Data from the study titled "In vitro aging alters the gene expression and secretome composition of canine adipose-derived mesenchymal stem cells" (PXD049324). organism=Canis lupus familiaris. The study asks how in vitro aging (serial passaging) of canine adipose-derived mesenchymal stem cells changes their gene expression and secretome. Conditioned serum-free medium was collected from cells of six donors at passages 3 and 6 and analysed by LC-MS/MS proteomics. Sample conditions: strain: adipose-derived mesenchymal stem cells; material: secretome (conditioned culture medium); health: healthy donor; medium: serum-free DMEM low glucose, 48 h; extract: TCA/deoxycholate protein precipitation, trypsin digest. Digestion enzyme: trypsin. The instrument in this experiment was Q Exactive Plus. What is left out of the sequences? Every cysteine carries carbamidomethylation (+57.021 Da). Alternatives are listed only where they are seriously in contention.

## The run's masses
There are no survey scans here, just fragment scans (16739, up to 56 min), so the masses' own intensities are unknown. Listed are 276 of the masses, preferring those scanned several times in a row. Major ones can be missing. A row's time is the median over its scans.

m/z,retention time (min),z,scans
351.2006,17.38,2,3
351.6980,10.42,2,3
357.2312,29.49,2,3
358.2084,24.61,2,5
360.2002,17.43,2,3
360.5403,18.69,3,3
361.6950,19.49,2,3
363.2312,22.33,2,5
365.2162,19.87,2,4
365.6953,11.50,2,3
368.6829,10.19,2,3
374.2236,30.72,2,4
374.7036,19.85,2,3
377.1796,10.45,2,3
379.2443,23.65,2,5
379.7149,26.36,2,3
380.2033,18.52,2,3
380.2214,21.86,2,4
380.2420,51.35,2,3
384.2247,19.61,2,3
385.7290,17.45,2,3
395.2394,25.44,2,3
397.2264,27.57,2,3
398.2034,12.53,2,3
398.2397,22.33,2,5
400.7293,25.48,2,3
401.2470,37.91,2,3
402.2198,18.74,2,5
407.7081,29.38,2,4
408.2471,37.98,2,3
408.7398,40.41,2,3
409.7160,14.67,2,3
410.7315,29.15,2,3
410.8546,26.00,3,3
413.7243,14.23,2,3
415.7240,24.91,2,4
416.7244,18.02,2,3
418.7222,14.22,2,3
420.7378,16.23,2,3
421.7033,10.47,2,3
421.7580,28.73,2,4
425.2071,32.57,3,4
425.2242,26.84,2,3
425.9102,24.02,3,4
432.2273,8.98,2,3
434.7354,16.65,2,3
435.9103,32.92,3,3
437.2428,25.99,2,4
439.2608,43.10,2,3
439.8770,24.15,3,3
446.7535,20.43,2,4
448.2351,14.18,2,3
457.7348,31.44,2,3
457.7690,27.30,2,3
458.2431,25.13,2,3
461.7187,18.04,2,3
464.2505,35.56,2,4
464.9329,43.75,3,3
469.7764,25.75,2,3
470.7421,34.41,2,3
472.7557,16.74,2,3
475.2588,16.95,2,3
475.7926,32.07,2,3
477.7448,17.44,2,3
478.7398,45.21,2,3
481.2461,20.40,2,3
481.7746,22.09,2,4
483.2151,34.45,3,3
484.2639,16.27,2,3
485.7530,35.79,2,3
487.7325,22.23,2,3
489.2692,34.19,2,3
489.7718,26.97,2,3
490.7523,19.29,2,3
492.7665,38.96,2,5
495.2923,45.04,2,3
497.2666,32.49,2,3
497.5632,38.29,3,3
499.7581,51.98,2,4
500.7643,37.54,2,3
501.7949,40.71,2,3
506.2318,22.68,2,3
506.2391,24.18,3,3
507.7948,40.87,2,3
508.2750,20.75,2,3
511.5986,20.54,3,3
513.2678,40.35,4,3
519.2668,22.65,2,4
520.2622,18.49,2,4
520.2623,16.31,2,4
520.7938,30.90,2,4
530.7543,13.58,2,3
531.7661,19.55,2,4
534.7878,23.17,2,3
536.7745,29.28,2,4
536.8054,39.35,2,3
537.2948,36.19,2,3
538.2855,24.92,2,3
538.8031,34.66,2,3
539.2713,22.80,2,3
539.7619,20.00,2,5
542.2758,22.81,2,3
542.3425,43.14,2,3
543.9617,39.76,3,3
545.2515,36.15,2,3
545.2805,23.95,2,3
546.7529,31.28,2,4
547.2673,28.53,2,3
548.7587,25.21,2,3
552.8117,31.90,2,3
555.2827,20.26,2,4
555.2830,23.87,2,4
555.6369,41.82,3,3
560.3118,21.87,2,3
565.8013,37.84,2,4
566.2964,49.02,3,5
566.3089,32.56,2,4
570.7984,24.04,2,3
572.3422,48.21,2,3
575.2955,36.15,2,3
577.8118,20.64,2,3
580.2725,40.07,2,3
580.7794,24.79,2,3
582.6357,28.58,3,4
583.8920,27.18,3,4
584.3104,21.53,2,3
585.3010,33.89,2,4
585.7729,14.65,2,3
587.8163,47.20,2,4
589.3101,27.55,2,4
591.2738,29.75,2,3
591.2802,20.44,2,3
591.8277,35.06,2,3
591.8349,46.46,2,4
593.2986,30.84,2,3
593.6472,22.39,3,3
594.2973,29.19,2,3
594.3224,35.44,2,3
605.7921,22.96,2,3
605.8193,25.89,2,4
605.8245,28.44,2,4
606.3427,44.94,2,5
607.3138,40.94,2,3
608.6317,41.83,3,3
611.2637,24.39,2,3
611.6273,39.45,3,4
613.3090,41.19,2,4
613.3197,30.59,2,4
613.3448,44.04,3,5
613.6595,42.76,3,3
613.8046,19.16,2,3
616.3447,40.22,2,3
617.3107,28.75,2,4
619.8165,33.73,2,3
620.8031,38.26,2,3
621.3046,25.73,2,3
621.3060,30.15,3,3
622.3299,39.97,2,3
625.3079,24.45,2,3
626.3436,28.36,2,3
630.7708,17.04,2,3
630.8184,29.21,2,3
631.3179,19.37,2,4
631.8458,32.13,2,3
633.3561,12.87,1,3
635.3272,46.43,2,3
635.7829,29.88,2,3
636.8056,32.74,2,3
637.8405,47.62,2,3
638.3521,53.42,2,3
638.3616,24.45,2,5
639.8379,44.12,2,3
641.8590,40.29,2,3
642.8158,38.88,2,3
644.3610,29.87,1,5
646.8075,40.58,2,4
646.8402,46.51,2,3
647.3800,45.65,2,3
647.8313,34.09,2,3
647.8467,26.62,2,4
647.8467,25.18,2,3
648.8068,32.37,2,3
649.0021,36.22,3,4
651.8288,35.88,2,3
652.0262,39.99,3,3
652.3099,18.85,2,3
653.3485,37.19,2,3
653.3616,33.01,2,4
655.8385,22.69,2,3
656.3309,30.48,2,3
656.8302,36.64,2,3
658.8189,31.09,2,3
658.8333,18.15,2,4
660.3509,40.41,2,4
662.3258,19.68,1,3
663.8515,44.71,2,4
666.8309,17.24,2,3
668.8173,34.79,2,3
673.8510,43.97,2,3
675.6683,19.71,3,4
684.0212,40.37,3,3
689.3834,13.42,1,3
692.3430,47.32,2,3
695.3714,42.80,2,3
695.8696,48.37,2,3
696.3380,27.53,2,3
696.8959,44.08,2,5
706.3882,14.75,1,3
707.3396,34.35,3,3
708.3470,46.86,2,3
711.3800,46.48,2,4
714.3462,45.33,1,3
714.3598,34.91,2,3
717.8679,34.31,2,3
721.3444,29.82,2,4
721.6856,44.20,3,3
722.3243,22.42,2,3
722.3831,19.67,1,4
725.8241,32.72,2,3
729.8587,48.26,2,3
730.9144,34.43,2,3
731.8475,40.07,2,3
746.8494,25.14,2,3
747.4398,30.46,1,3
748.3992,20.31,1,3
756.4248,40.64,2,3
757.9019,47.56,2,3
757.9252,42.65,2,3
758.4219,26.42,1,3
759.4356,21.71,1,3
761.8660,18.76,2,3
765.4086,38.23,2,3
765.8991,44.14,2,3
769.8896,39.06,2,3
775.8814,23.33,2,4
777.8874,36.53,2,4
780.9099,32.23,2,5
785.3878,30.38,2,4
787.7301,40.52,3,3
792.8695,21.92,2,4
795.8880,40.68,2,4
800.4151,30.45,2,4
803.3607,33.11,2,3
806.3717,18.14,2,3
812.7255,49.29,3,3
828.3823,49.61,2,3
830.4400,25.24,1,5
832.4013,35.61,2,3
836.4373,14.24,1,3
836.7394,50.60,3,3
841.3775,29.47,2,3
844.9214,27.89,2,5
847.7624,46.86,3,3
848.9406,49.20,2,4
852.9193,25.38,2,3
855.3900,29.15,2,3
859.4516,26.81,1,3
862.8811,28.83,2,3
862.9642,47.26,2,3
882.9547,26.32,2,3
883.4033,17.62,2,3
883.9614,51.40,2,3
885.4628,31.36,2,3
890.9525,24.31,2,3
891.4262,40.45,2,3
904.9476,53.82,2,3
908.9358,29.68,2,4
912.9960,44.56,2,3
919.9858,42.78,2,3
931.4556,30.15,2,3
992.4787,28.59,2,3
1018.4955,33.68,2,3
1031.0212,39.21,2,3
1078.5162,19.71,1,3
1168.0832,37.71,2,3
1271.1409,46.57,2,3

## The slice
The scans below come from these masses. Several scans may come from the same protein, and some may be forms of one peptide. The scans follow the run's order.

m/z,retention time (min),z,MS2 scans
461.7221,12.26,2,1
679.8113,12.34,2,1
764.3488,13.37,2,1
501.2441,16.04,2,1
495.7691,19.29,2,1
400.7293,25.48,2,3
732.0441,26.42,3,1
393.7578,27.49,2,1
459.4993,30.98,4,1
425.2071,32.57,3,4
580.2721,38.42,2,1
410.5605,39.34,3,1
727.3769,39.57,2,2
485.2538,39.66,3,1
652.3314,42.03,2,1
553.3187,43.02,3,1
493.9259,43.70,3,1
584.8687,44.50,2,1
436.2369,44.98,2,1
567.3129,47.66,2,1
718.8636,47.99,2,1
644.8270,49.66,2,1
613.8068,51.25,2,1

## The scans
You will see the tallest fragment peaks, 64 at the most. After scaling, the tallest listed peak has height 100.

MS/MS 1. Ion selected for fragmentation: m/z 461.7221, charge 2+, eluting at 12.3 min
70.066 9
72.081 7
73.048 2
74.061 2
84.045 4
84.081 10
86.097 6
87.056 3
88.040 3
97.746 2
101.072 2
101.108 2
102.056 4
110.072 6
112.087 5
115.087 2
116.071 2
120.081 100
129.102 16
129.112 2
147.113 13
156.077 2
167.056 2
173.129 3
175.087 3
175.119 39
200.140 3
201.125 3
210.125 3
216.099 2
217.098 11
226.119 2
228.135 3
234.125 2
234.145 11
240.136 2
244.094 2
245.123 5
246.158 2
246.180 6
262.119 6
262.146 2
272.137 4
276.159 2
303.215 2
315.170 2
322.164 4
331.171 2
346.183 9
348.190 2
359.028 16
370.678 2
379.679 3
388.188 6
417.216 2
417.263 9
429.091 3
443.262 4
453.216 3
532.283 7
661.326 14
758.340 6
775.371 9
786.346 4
What it could be:
1. FNEDNKR - high, 99%
Source protein: Galectin-3 (LGALS3, P38486)
Interpreted peaks:
m/z 84.045: imm. E-H2O
m/z 84.081: imm. K-NH3
m/z 87.056: imm. N
m/z 88.040: imm. D
m/z 101.108: imm. K
m/z 102.056: imm. E
m/z 112.087: imm. R-NH3
m/z 120.081: imm. F
m/z 129.112: imm. R
m/z 175.119: y1
m/z 216.099: int(NE-CO)
m/z 234.125: a2
m/z 244.094: int(NE)
m/z 262.119: b2
m/z 303.215: y2
m/z 322.164: y5-H2O^2+
m/z 331.171: y5^2+
m/z 379.679: y6-NH3^2+
m/z 388.188: y6^2+
m/z 532.283: y4
m/z 661.326: y5
m/z 758.340: y6-NH3
m/z 775.371: y6

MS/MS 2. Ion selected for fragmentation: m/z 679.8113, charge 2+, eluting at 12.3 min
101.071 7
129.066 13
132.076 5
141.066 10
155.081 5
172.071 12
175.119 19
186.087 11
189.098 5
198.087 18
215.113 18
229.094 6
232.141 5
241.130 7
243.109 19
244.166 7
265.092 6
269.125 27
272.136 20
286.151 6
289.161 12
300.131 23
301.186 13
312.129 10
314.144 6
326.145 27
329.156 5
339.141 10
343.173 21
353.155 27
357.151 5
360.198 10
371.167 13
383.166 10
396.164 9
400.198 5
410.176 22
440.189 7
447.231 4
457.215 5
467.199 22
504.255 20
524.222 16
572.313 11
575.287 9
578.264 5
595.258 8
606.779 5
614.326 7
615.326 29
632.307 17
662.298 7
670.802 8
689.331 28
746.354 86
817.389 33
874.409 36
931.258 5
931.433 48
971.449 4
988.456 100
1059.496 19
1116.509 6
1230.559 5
What it could be:
1. GAGGGAGGGAGGGAGSAGGR - high, 99%
Source protein: Multiple inositol polyphosphate phosphatase 1 (A0A8C0NZB1)
Interpreted peaks:
m/z 101.071: a2
m/z 129.066: b2
m/z 172.071: int(GGG)
m/z 175.119: y1
m/z 186.087: b3
m/z 215.113: y2-NH3
m/z 232.141: y2
m/z 243.109: b4
m/z 272.136: y3-NH3
m/z 289.161: y3
m/z 300.131: b5
m/z 343.173: y4-NH3
m/z 353.155: b6-H2O
m/z 360.198: y4
m/z 371.167: b6
m/z 400.198: y11-H2O^2+
m/z 410.176: b7-H2O
m/z 447.231: y5
m/z 457.215: y13-H2O^2+
m/z 467.199: b8-H2O
m/z 504.255: y6
m/z 524.222: b9-H2O
m/z 575.287: y7
m/z 578.264: y17-H2O^2+
m/z 595.258: b10-H2O
m/z 606.779: y18-H2O^2+
m/z 632.307: y8
m/z 670.802: precursor-H2O^2+
m/z 689.331: y9
m/z 746.354: y10
m/z 817.389: y11
m/z 874.409: y12
m/z 931.433: y13
m/z 988.456: y14
m/z 1059.496: y15
m/z 1116.509: y16
m/z 1230.559: y18

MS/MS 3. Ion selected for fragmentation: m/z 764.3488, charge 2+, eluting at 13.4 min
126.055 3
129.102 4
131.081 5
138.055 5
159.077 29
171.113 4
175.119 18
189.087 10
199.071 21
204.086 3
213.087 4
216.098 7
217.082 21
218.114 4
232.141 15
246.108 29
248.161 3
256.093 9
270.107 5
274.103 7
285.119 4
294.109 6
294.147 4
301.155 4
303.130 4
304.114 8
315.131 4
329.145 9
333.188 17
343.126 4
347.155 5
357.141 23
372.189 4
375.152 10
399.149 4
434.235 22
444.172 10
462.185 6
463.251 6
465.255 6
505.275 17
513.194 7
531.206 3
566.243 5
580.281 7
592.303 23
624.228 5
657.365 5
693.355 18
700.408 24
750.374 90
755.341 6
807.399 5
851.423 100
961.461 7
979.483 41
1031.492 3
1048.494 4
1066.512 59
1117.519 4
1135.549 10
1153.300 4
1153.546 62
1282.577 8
What it could be:
1. TGSESSQTGTSATTGR - high, 99%
Source protein: Eukaryotic translation initiation factor 4B (EIF4B, A0A8P0SCF6)
Interpreted peaks:
m/z 131.081: a2
m/z 159.077: b2
m/z 175.119: y1
m/z 189.087: int(TS)
m/z 199.071: int(SE-H2O)
m/z 216.098: int(SQ)
m/z 217.082: int(SE)
m/z 218.114: a3
m/z 232.141: y2
m/z 246.108: b3
m/z 256.093: int(GSE-H2O)
m/z 274.103: int(GSE)
m/z 285.119: int(SSQ-H2O)
m/z 303.130: int(SSQ)
m/z 304.114: int(SES)
m/z 333.188: y3
m/z 347.155: a4
m/z 357.141: b4-H2O
m/z 375.152: b4
m/z 434.235: y4
m/z 444.172: b5-H2O
m/z 462.185: b5
m/z 505.275: y5
m/z 531.206: b6-H2O
m/z 592.303: y6
m/z 693.355: y7
m/z 750.374: y8
m/z 755.341: precursor-H2O^2+
m/z 851.423: y9
m/z 979.483: y10
m/z 1048.494: y11-H2O
m/z 1066.512: y11
m/z 1153.546: y12
m/z 1282.577: y13

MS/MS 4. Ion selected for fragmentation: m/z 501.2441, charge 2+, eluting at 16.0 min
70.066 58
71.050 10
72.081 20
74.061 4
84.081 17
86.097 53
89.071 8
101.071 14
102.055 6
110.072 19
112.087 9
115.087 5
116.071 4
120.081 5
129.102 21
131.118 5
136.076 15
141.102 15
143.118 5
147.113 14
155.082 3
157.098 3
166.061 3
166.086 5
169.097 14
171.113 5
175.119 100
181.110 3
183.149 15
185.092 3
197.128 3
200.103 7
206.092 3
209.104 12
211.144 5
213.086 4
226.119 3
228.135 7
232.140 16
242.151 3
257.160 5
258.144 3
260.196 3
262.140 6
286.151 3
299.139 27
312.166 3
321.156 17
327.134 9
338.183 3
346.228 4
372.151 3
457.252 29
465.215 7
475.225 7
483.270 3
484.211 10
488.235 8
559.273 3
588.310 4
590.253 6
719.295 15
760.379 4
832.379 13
What it could be:
1. APLEDQDGR with an M+1 precursor - fairly high, 90%
Source protein: Matrix remodeling associated 5 (MXRA5, A0A8I3PQ72)
Interpreted peaks:
m/z 70.066: imm. P
m/z 86.097: imm. L/I
m/z 101.071: imm. Q
m/z 102.055: imm. E
m/z 112.087: imm. R-NH3
m/z 141.102: a2
m/z 169.097: b2
m/z 175.119: y1
m/z 183.149: int(PL-CO)
m/z 211.144: int(PL)
m/z 232.140: y2
m/z 465.215: y8^2+
m/z 475.225: y4
m/z 590.253: y5
m/z 719.295: y6
m/z 832.379: y7

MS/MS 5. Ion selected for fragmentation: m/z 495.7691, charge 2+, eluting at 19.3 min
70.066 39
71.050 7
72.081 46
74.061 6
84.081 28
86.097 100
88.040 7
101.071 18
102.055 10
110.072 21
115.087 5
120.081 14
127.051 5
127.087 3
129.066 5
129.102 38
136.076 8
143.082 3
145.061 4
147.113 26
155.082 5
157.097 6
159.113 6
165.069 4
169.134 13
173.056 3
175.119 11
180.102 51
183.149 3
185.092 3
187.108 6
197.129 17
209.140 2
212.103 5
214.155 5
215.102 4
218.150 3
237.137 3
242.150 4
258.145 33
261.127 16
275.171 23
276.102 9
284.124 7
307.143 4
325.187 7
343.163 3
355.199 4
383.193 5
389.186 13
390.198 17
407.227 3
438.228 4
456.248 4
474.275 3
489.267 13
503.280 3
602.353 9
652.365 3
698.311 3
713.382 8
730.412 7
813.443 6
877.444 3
What it could be:
1. IM[Oxidation]QIVDQK - high, 99%
Source protein: Acid ceramidase (ASAH1, A0A8C0NVC1)
Interpreted peaks:
m/z 72.081: imm. V
m/z 84.081: imm. K-NH3
m/z 86.097: imm. L/I
m/z 88.040: imm. D
m/z 101.071: imm. Q
m/z 129.102: y1-H2O
m/z 147.113: y1
m/z 187.108: int(VD-CO)
m/z 197.129: b2-CH4SO
m/z 214.155: int(QI-CO)
m/z 215.102: int(VD)
m/z 242.150: int(QI)
m/z 258.145: y2-NH3
m/z 261.127: b2
m/z 275.171: y2
m/z 276.102: int(M[Oxidation]Q)
m/z 325.187: b3-CH4SO
m/z 343.163: int(VDQ)
m/z 389.186: b3
m/z 390.198: y3
m/z 456.248: int(QIVD)
m/z 489.267: y4
m/z 602.353: y5
m/z 652.365: b6-CH4SO
m/z 713.382: y6-NH3
m/z 730.412: y6
m/z 813.443: y7-CH4SO
m/z 877.444: y7

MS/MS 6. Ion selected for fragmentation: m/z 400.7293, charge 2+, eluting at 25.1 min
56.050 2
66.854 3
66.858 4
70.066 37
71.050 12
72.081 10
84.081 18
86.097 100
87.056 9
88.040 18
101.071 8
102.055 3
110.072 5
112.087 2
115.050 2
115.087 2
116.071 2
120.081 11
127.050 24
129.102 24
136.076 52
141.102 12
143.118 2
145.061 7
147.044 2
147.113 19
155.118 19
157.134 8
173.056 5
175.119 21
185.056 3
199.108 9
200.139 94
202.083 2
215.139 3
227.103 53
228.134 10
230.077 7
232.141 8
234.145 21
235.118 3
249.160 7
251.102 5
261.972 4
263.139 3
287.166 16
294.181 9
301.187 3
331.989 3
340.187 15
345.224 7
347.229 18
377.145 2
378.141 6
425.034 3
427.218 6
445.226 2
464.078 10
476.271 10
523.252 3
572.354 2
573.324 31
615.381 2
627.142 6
What it could be:
1. NLPEISK - fairly high, 90%
Source protein: Galectin-3 (LGALS3, P38486)
Interpreted peaks:
m/z 70.066: imm. P
m/z 84.081: imm. K-NH3
m/z 86.097: imm. L/I
m/z 87.056: a1
m/z 102.055: imm. E
m/z 129.102: y1-H2O
m/z 147.113: y1
m/z 199.108: int(PE-CO)
m/z 200.139: a2
m/z 227.103: int(PE)
m/z 228.134: b2
m/z 234.145: y2
m/z 287.166: y5^2+
m/z 340.187: int(LPE)
m/z 347.229: y3
m/z 427.218: int(PEIS)
m/z 476.271: y4
m/z 573.324: y5

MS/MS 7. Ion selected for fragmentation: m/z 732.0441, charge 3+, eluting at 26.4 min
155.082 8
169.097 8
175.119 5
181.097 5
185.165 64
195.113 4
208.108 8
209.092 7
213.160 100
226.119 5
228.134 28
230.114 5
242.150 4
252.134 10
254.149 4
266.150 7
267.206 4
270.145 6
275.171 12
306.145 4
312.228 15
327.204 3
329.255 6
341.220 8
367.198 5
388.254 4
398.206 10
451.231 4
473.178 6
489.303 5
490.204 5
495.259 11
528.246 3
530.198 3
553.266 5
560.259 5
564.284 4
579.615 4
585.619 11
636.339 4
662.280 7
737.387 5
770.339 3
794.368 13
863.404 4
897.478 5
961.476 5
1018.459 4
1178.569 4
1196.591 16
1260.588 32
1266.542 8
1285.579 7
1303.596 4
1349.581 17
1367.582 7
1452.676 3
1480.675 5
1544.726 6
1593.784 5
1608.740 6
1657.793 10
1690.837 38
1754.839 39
What it could be:
1. VLVQPPATQPSDSHTM[Oxidation]TIQK - high, 99%
Source protein: Matrix remodeling associated 5 (MXRA5, A0A8I3PQ72)
Interpreted peaks:
m/z 169.097: int(PA)
m/z 185.165: a2
m/z 195.113: int(PP)
m/z 213.160: b2
m/z 226.119: int(QP)
m/z 228.134: int(VQ)
m/z 230.114: int(TQ)
m/z 242.150: int(IQ)
m/z 252.134: int(PAT-H2O)
m/z 266.150: int(PPA)
m/z 270.145: int(PAT)
m/z 275.171: y2
m/z 312.228: b3
m/z 341.220: int(LVQ)
m/z 367.198: int(PPAT)
m/z 388.254: y3
m/z 398.206: int(PATQ)
m/z 473.178: int(SHTM[Oxidation])
m/z 489.303: y4
m/z 495.259: int(PPATQ)
m/z 636.339: y5
m/z 737.387: y6
m/z 897.478: y8-CH4SO
m/z 961.476: y8
m/z 1196.591: y11-CH4SO
m/z 1260.588: y11
m/z 1593.784: y15-CH4SO
m/z 1657.793: y15
m/z 1690.837: y16-CH4SO
m/z 1754.839: y16

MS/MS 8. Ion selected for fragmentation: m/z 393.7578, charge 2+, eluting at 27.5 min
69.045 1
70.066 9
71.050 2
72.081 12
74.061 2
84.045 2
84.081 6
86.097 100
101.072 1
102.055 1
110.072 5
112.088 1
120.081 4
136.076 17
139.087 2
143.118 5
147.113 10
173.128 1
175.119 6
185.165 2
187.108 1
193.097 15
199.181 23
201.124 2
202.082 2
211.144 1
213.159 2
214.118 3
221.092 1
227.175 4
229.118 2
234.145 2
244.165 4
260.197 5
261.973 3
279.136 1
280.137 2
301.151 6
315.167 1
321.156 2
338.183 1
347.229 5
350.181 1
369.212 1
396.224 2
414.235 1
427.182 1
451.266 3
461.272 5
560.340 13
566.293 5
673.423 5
What it could be:
1. IIVNSLK - high, 98%
Source protein: Acid ceramidase (ASAH1, A0A8C0NVC1)
Interpreted peaks:
m/z 72.081: imm. V
m/z 84.081: imm. K-NH3
m/z 86.097: imm. L/I
m/z 147.113: y1
m/z 173.128: int(SL-CO)
m/z 185.165: int(IV-CO)
m/z 199.181: a2
m/z 201.124: int(SL)
m/z 202.082: int(NS)
m/z 213.159: int(IV)
m/z 214.118: int(VN)
m/z 227.175: b2
m/z 260.197: y2
m/z 301.151: int(VNS)
m/z 315.167: int(NSL)
m/z 347.229: y3
m/z 414.235: int(IVNS)
m/z 461.272: y4
m/z 560.340: y5
m/z 673.423: y6

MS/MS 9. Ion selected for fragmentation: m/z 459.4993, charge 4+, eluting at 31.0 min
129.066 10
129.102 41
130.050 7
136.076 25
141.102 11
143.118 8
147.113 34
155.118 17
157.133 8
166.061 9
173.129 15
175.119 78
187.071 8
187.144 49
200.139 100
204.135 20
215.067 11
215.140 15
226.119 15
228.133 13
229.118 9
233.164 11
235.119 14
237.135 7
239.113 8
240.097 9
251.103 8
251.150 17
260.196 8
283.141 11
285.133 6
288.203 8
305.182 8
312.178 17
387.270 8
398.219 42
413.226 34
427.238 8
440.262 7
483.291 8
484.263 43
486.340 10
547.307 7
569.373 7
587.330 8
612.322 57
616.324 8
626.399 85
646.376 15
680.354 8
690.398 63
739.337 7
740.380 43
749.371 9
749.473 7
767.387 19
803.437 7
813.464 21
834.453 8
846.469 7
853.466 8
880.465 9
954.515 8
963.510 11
What it could be:
1. FLHPQGSLTIQQATHR with an M+1 precursor - high, 99%
Source protein: Matrix remodeling associated 5 (MXRA5, A0A8I3PQ72)
Interpreted peaks:
m/z 175.119: y1
m/z 233.164: a2
m/z 283.141: int(PQG)
m/z 312.178: y2
m/z 398.219: b3
m/z 413.226: y3
m/z 427.238: y7^2+
m/z 484.263: y4
m/z 612.322: y5
m/z 680.354: b6
m/z 740.380: y6
m/z 749.371: b7-H2O
m/z 767.387: b7
m/z 853.466: y7
m/z 880.465: b8
m/z 954.515: y8
m/z 963.510: b9-H2O

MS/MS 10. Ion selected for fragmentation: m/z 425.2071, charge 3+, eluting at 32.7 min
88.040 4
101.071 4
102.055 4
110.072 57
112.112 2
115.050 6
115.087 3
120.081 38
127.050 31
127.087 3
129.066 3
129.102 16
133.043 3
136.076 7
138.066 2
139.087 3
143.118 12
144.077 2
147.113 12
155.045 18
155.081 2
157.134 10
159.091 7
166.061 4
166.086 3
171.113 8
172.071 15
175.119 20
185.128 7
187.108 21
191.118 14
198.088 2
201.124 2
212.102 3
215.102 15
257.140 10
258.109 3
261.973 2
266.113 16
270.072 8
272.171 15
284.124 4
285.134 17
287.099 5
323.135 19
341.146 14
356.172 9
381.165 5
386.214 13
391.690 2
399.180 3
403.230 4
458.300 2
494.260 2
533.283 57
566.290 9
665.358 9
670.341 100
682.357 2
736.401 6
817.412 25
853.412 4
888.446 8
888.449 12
What it could be:
1. GNDVAFHFNPR - high, 99%
Source protein: Galectin-3 (LGALS3, P38486)
Interpreted peaks:
m/z 88.040: imm. D
m/z 110.072: imm. H
m/z 120.081: imm. F
m/z 143.118: int(VA-CO)
m/z 144.077: a2
m/z 155.045: b2-NH3
m/z 171.113: int(VA)
m/z 172.071: b2
m/z 175.119: y1
m/z 187.108: int(DV-CO)
m/z 212.102: int(NP)
m/z 215.102: int(DV)
m/z 257.140: int(FH-CO)
m/z 270.072: b3-NH3
m/z 272.171: y2
m/z 285.134: int(FH)
m/z 287.099: b3
m/z 356.172: int(AFH)
m/z 386.214: y3
m/z 399.180: int(HFN)
m/z 494.260: y8^2+
m/z 533.283: y4
m/z 670.341: y5
m/z 817.412: y6
m/z 888.449: y7

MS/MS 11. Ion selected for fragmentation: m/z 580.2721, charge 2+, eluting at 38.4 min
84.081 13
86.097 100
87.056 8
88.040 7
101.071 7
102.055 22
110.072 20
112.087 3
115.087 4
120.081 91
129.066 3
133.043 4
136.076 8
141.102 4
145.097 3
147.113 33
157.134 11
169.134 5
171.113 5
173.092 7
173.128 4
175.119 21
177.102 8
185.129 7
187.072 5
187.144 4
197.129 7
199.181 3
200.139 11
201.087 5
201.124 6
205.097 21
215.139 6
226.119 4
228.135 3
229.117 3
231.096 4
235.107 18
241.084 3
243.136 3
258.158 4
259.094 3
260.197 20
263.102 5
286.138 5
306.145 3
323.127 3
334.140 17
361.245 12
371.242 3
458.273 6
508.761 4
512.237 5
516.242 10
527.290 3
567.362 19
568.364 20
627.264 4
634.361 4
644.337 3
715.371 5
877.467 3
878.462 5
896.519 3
What it could be: no reliable match

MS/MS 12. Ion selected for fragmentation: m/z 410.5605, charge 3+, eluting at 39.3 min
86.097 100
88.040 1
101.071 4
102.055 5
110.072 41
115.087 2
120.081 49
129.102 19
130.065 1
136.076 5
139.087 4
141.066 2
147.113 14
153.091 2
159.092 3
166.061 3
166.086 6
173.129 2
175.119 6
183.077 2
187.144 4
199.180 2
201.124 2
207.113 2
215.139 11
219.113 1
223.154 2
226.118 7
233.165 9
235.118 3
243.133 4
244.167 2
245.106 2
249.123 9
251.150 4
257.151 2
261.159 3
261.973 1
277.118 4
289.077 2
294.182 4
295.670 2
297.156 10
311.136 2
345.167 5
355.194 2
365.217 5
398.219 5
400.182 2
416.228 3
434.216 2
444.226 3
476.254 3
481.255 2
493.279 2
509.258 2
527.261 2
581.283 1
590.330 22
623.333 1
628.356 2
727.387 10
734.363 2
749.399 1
What it could be:
1. IEFIHPQAFK - high, 99%
Source protein: Matrix remodeling associated 5 (MXRA5, A0A8I3PQ72)
Interpreted peaks:
m/z 86.097: imm. L/I
m/z 101.071: imm. Q
m/z 102.055: imm. E
m/z 110.072: imm. H
m/z 120.081: imm. F
m/z 129.102: y1-H2O
m/z 147.113: y1
m/z 215.139: a2
m/z 219.113: int(AF)
m/z 223.154: int(IH-CO)
m/z 226.118: int(PQ)
m/z 233.165: int(FI-CO)
m/z 235.118: int(HP)
m/z 243.133: b2
m/z 249.123: int(EF-CO)
m/z 251.150: int(IH)
m/z 261.159: int(FI)
m/z 277.118: int(EF)
m/z 294.182: y2
m/z 295.670: y5^2+
m/z 297.156: int(PQA)
m/z 365.217: y3
m/z 398.219: int(FIH)
m/z 434.216: int(HPQA)
m/z 444.226: int(PQAF)
m/z 476.254: y4-NH3
m/z 493.279: y4
m/z 527.261: int(EFIH)
m/z 590.330: y5
m/z 727.387: y6

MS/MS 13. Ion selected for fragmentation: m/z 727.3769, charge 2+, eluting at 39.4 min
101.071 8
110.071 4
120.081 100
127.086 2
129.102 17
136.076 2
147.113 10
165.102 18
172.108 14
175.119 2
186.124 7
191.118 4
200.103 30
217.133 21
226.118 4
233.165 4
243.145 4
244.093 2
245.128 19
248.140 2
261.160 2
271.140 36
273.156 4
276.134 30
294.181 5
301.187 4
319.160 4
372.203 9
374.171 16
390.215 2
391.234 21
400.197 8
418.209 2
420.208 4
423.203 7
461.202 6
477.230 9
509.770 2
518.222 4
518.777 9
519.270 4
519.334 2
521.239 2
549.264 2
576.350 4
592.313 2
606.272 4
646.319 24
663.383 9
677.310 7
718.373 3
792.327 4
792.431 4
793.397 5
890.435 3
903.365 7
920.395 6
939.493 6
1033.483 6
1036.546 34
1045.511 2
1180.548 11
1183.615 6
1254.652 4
What it could be:
1. QAAFPFESGKPFK - high, 99%
Source protein: Galectin-3 (LGALS3, P38486)
Interpreted peaks:
m/z 101.071: a1
m/z 120.081: imm. F
m/z 129.102: y1-H2O
m/z 147.113: y1
m/z 172.108: a2
m/z 186.124: int(GK)
m/z 200.103: b2
m/z 217.133: int(FP-CO)
m/z 243.145: a3
m/z 245.128: int(FP)
m/z 271.140: b3
m/z 273.156: int(SGK)
m/z 294.181: y2
m/z 374.171: int(PFE)
m/z 390.215: a4
m/z 391.234: y3
m/z 400.197: b4-H2O
m/z 418.209: b4
m/z 461.202: int(PFES)
m/z 509.770: y9-H2O^2+
m/z 518.222: int(PFESG)
m/z 518.777: y9^2+
m/z 519.334: y4
m/z 521.239: int(FPFE)
m/z 576.350: y5
m/z 592.313: y10^2+
m/z 646.319: int(PFESGK)
m/z 663.383: y6
m/z 718.373: precursor-H2O^2+
m/z 792.431: y7
m/z 939.493: y8
m/z 1036.546: y9
m/z 1045.511: b10-H2O
m/z 1183.615: y10
m/z 1254.652: y11
Probably mixed in: FQFIQDAEGTGDK [z=2] - b2 276.134, y3 319.160, y4 420.208, b3 423.203, y5 477.230, y6 606.272, y7 677.310, y9 920.395, y10 1033.483, y11 1180.548

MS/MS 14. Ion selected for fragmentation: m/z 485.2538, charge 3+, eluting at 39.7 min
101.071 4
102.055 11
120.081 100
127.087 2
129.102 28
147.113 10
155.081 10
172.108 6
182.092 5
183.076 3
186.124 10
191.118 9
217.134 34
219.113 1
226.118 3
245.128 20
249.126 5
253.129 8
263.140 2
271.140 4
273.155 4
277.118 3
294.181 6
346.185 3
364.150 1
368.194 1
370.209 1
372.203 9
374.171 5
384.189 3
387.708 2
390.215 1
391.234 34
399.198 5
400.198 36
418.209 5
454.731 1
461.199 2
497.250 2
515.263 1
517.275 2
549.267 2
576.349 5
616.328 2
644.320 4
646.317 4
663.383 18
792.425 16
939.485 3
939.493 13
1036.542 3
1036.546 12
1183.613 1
The same neutral mass as scan 13, at another charge and at about the same time. The peaks in common include that scan's y2, y3, y5, y6, y7, y8, y9 and y10.
What it could be:
1. QAAFPFESGKPFK - high, 99%
Source protein: Galectin-3 (LGALS3, P38486)
Interpreted peaks:
m/z 101.071: a1
m/z 102.055: imm. E
m/z 120.081: imm. F
m/z 129.102: y1-H2O
m/z 147.113: y1
m/z 172.108: a2
m/z 182.092: b2-H2O
m/z 183.076: b2-NH3
m/z 186.124: int(GK)
m/z 191.118: int(AF-CO)
m/z 217.134: int(FP-CO)
m/z 219.113: int(AF)
m/z 245.128: int(FP)
m/z 253.129: b3-H2O
m/z 271.140: b3
m/z 273.155: int(SGK)
m/z 277.118: int(FE)
m/z 294.181: y2
m/z 364.150: int(FES)
m/z 370.209: int(SGKP)
m/z 374.171: int(PFE)
m/z 387.708: y7-H2O^2+
m/z 390.215: a4
m/z 391.234: y3
m/z 400.198: b4-H2O
m/z 418.209: b4
m/z 497.250: b5-H2O
m/z 515.263: b5
m/z 576.349: y5
m/z 644.320: b6-H2O
m/z 646.317: int(PFESGK)
m/z 663.383: y6
m/z 792.425: y7
m/z 939.493: y8
m/z 1036.546: y9
m/z 1183.613: y10

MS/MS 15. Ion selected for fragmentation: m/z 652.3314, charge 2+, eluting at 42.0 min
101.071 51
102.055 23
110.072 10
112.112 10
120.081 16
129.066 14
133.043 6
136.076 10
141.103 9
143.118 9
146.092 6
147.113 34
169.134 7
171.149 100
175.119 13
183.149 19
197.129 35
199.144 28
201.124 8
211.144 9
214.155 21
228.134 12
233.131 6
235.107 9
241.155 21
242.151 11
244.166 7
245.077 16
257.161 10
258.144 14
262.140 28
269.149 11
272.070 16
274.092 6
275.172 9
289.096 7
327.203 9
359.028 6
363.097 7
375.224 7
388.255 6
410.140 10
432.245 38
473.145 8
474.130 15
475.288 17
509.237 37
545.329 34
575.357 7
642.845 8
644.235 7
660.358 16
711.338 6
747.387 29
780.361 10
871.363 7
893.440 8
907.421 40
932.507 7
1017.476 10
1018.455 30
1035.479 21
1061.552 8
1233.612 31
What it could be: none found

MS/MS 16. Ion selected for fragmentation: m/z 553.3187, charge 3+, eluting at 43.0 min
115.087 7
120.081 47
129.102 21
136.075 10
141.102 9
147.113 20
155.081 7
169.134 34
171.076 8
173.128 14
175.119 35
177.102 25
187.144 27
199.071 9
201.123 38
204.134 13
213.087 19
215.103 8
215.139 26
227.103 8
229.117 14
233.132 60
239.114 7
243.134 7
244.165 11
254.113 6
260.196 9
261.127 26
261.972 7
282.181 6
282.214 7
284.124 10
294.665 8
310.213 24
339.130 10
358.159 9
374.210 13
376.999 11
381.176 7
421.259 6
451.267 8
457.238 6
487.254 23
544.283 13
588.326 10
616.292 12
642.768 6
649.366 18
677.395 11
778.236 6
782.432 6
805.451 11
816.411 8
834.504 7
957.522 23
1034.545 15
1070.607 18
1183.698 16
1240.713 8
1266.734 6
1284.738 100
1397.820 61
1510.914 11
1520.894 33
What it could be:
1. M[Oxidation]LITILGTVRPSANR - high, 99%
Source protein: Galectin-3 (LGALS3, P38486)
Interpreted peaks:
m/z 175.119: y1
m/z 233.132: a2
m/z 261.127: b2
m/z 310.213: b3-CH4SO
m/z 374.210: b3
m/z 544.283: y5
m/z 782.432: y7-NH3
m/z 957.522: y9
m/z 1070.607: y10
m/z 1183.698: y11
m/z 1266.734: y12-H2O
m/z 1284.738: y12
m/z 1397.820: y13
m/z 1510.914: y14

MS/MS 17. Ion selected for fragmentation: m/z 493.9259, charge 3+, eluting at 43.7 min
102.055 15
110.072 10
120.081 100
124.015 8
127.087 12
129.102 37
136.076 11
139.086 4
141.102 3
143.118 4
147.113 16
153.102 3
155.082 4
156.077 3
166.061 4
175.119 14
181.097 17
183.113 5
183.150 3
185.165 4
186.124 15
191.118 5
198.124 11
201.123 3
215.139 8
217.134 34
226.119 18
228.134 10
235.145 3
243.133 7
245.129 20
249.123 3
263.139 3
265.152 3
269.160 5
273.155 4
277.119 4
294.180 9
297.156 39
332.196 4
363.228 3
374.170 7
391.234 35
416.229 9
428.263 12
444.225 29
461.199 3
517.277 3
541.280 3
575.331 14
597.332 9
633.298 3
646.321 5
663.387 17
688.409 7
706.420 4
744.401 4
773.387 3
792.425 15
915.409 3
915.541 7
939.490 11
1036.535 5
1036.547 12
Compared with scan 14, this peptide measures about 26.02 Da heavier. The peaks in common include scan 14's y1, y2, y3, y6, y7, y8 and y9. Shifted by that mass: that scan's b3 to 297.156, b4 to 444.225, b5 to 541.280.
What it could be:
1. [Delta:H(2)C(2)]-QAAFPFESGKPFK - fairly high, 90%
Source protein: Galectin-3 (LGALS3, P38486)
Interpreted peaks:
m/z 102.055: imm. E
m/z 120.081: imm. F
m/z 127.087: a1
m/z 129.102: y1-H2O
m/z 147.113: y1
m/z 155.082: b1
m/z 186.124: int(GK)
m/z 198.124: a2
m/z 217.134: int(FP-CO)
m/z 226.119: b2
m/z 245.129: int(FP)
m/z 249.123: int(FE-CO)
m/z 269.160: a3
m/z 273.155: int(SGK)
m/z 277.119: int(FE)
m/z 294.180: y2
m/z 297.156: b3
m/z 332.196: y6^2+
m/z 374.170: int(PFE)
m/z 391.234: y3
m/z 416.229: a4
m/z 444.225: b4
m/z 541.280: b5
m/z 646.321: int(PFESGK)
m/z 663.387: y6
m/z 792.425: y7
m/z 939.490: y8
m/z 1036.547: y9

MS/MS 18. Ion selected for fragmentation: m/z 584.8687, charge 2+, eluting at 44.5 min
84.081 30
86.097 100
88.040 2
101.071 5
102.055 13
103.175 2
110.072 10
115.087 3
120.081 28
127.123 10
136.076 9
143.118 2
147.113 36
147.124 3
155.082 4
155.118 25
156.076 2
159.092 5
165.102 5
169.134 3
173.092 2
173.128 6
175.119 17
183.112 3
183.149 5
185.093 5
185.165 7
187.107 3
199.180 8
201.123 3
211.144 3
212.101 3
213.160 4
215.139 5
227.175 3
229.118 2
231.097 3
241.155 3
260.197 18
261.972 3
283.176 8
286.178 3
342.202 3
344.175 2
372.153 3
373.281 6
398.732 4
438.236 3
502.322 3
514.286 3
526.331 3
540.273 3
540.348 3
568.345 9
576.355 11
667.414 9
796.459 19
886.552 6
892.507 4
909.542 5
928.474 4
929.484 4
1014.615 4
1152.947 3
What it could be: none found

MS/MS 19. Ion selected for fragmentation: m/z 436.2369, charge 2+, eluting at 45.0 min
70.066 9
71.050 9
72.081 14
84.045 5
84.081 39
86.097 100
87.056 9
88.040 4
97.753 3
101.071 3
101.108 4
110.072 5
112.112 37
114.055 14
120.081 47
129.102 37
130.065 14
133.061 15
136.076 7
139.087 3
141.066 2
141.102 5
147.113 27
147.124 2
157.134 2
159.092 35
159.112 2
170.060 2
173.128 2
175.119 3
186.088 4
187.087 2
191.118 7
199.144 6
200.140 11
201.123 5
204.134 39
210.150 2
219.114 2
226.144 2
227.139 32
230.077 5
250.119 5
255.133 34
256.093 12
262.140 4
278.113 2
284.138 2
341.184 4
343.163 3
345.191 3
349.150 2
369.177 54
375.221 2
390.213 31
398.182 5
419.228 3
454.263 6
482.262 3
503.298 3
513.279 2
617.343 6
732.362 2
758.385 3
What it could be:
1. [Delta:H(2)C(2)]-LDNIWGK - fairly high, 90%
Source protein: Galectin-3 (LGALS3, P38486)
Interpreted peaks:
m/z 84.081: imm. K-NH3
m/z 86.097: imm. L/I
m/z 87.056: imm. N
m/z 88.040: imm. D
m/z 101.108: imm. K
m/z 112.112: a1
m/z 129.102: y1-H2O
m/z 147.113: y1
m/z 159.092: imm. W
m/z 204.134: y2
m/z 227.139: a2
m/z 230.077: int(DN)
m/z 255.133: b2
m/z 341.184: a3
m/z 343.163: int(DNI)
m/z 369.177: b3
m/z 390.213: y3
m/z 454.263: a4
m/z 482.262: b4
m/z 503.298: y4
m/z 617.343: y5
m/z 732.362: y6

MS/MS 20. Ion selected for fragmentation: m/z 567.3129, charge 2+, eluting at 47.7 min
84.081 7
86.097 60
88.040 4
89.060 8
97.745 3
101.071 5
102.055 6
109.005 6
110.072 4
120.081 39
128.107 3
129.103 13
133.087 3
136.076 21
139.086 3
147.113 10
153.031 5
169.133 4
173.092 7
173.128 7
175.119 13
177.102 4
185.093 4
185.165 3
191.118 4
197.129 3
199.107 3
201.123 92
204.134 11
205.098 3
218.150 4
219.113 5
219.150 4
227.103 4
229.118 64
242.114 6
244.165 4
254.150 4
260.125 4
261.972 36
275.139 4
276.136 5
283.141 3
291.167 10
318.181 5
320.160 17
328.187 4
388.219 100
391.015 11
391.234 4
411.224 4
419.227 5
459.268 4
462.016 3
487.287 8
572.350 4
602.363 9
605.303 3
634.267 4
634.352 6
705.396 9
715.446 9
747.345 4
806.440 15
What it could be:
1. DLVTAFVPSGK - high, 99%
Source protein: Acid ceramidase (ASAH1, A0A8C0NVC1)
Interpreted peaks:
m/z 84.081: imm. K-NH3
m/z 86.097: imm. L/I
m/z 88.040: a1
m/z 120.081: imm. F
m/z 129.103: y1-H2O
m/z 147.113: y1
m/z 169.133: int(VP-CO)
m/z 173.092: int(TA)
m/z 185.093: int(PS)
m/z 191.118: int(AF-CO)
m/z 197.129: int(VP)
m/z 201.123: a2
m/z 204.134: y2
m/z 219.113: int(AF)
m/z 229.118: b2
m/z 242.114: int(PSG)
m/z 291.167: y3
m/z 318.181: int(AFV)
m/z 320.160: int(TAF)
m/z 328.187: b3
m/z 388.219: y4
m/z 411.224: b4-H2O
m/z 419.227: int(VTAF)
m/z 487.287: y5
m/z 634.352: y6
m/z 705.396: y7
m/z 806.440: y8

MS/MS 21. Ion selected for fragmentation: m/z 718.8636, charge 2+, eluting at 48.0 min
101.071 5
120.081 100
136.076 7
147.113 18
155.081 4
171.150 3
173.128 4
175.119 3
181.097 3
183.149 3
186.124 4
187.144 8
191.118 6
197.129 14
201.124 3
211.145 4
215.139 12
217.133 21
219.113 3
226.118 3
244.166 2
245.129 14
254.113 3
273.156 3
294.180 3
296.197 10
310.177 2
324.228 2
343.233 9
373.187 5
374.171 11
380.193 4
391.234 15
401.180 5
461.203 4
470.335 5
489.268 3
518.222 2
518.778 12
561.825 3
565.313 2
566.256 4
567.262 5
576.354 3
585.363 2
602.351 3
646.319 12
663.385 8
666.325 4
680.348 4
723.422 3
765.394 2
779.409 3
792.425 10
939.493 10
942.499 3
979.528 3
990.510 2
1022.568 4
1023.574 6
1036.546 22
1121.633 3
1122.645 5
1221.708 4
Against scan 13, this peptide measures about 17.03 Da lighter. Recurring here: that scan's y2, y3, y5, y6, y7, y8, y9 and y9^2+. Shifted by that mass: scan 13's b3 to 254.113, b4 to 401.180.
What it could be:
1. [Gln->pyro-Glu]-QAAFPFESGKPFK - high, 99%
Source protein: Galectin-3 (LGALS3, P38486)
Interpreted peaks:
m/z 101.071: imm. Q
m/z 120.081: imm. F
m/z 147.113: y1
m/z 155.081: a2
m/z 186.124: int(GK)
m/z 191.118: int(AF-CO)
m/z 217.133: int(FP-CO)
m/z 219.113: int(AF)
m/z 226.118: a3
m/z 245.129: int(FP)
m/z 254.113: b3
m/z 273.156: int(SGK)
m/z 294.180: y2
m/z 373.187: a4
m/z 374.171: int(PFE)
m/z 391.234: y3
m/z 401.180: b4
m/z 461.203: int(PFES)
m/z 518.222: int(PFESG)
m/z 518.778: y9^2+
m/z 576.354: y5
m/z 646.319: int(PFESGK)
m/z 663.385: y6
m/z 792.425: y7
m/z 939.493: y8
m/z 1036.546: y9

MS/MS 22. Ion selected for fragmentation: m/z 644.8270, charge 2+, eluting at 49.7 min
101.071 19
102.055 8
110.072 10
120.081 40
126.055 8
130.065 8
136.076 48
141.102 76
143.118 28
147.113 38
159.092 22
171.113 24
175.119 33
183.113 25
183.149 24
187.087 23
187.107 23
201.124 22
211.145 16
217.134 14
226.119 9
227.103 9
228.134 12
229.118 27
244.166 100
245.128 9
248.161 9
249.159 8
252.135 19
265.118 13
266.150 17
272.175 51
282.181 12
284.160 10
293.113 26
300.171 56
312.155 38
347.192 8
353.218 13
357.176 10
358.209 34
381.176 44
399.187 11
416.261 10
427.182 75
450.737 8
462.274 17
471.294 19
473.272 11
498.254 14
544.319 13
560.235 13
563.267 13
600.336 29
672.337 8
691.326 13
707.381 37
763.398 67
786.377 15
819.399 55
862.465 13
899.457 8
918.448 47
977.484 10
What it could be:
1. [Gln->pyro-Glu]-QSLDVYELNPK - high, 99%
Source protein: Acid ceramidase (ASAH1, A0A8C0NVC1)
Interpreted peaks:
m/z 101.071: imm. Q
m/z 102.055: imm. E
m/z 136.076: imm. Y
m/z 147.113: y1
m/z 244.166: y2
m/z 284.160: a3
m/z 312.155: b3
m/z 357.176: int(ELN)
m/z 358.209: y3
m/z 399.187: a4
m/z 427.182: b4
m/z 471.294: y4
m/z 600.336: y5
m/z 763.398: y6
m/z 862.465: y7
m/z 977.484: y8

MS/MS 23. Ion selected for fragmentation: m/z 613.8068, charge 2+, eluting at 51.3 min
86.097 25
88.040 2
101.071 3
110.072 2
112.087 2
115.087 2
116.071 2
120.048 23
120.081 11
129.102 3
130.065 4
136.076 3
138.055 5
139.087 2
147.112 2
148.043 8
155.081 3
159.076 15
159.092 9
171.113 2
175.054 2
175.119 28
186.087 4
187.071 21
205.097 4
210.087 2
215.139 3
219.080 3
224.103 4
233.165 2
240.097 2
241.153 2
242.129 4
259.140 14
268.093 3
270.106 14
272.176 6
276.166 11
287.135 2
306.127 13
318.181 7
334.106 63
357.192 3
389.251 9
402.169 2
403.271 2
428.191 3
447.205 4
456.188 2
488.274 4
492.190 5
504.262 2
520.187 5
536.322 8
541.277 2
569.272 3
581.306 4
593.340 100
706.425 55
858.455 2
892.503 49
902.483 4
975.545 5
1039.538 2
What it could be:
1. DAM[Oxidation]WIGFITR with an M+1 precursor - high, 99%
Source protein: Acid ceramidase (ASAH1, A0A8C0NVC1)
Interpreted peaks:
m/z 86.097: imm. L/I
m/z 88.040: a1
m/z 112.087: imm. R-NH3
m/z 120.081: imm. F
m/z 159.076: a2
m/z 159.092: imm. W
m/z 171.113: int(IG)
m/z 175.119: y1
m/z 187.071: b2
m/z 205.097: int(GF)
m/z 215.139: int(IT)
m/z 219.080: int(AM[Oxidation])
m/z 259.140: y2-NH3
m/z 270.106: b3-CH4SO
m/z 276.166: y2
m/z 318.181: int(IGF)
m/z 334.106: b3
m/z 357.192: int(WIG)
m/z 389.251: y3
m/z 447.205: int(M[Oxidation]WI)
m/z 456.188: b4-CH4SO
m/z 492.190: a4
m/z 504.262: int(WIGF)
m/z 520.187: b4
m/z 536.322: y4
m/z 569.272: b5-CH4SO
m/z 581.306: precursor-CH4SO^2+
m/z 593.340: y5
m/z 706.425: y6
m/z 892.503: y7
m/z 975.545: y8-CH4SO
m/z 1039.538: y8

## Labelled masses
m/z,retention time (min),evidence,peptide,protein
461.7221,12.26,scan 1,FNEDNKR,LGALS3
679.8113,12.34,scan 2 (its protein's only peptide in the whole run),GAGGGAGGGAGGGAGSAGGR,Multiple inositol polyphosphate phosphatase 1 (A0A8C0NZB1) (rests on one peptide)
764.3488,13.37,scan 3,TGSESSQTGTSATTGR,EIF4B
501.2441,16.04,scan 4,APLEDQDGR with an M+1 precursor,MXRA5
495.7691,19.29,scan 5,IM[Oxidation]QIVDQK,ASAH1
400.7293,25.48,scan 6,NLPEISK,LGALS3
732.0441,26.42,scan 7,VLVQPPATQPSDSHTM[Oxidation]TIQK,MXRA5
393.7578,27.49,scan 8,IIVNSLK,ASAH1
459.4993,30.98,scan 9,FLHPQGSLTIQQATHR with an M+1 precursor,MXRA5
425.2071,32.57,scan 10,GNDVAFHFNPR,LGALS3
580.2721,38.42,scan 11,unlabelled,-
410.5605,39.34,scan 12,IEFIHPQAFK,MXRA5
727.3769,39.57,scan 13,QAAFPFESGKPFK,LGALS3
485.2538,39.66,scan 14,QAAFPFESGKPFK,LGALS3
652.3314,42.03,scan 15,unlabelled,-
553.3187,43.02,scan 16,M[Oxidation]LITILGTVRPSANR,LGALS3
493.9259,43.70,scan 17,[Delta:H(2)C(2)]-QAAFPFESGKPFK,LGALS3
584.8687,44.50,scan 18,unlabelled,-
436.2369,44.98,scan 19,[Delta:H(2)C(2)]-LDNIWGK,LGALS3
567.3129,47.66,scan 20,DLVTAFVPSGK,ASAH1
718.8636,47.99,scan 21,[Gln->pyro-Glu]-QAAFPFESGKPFK,LGALS3
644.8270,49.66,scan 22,[Gln->pyro-Glu]-QSLDVYELNPK,ASAH1
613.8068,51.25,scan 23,DAM[Oxidation]WIGFITR with an M+1 precursor,ASAH1

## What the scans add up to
- Scans 1, 6, 10, 13, 14, 16, 17, 19 and 21: 6 peptides of Galectin-3 (LGALS3, P38486). These scans cover residues 176-190, 198-215, 223-229, 233-245 and 273-279 of its 296 residues.
- Scans 4, 7, 9 and 12: 4 peptides of Matrix remodeling associated 5 (MXRA5, A0A8I3PQ72). These scans cover residues 145-154, 529-537, 576-595 and 2793-2808 of its 2833 residues.
- Scans 5, 8, 20, 22 and 23: 5 peptides of Acid ceramidase (ASAH1, A0A8C0NVC1). These scans cover residues 75-100, 245-254 and 300-310 of its 395 residues.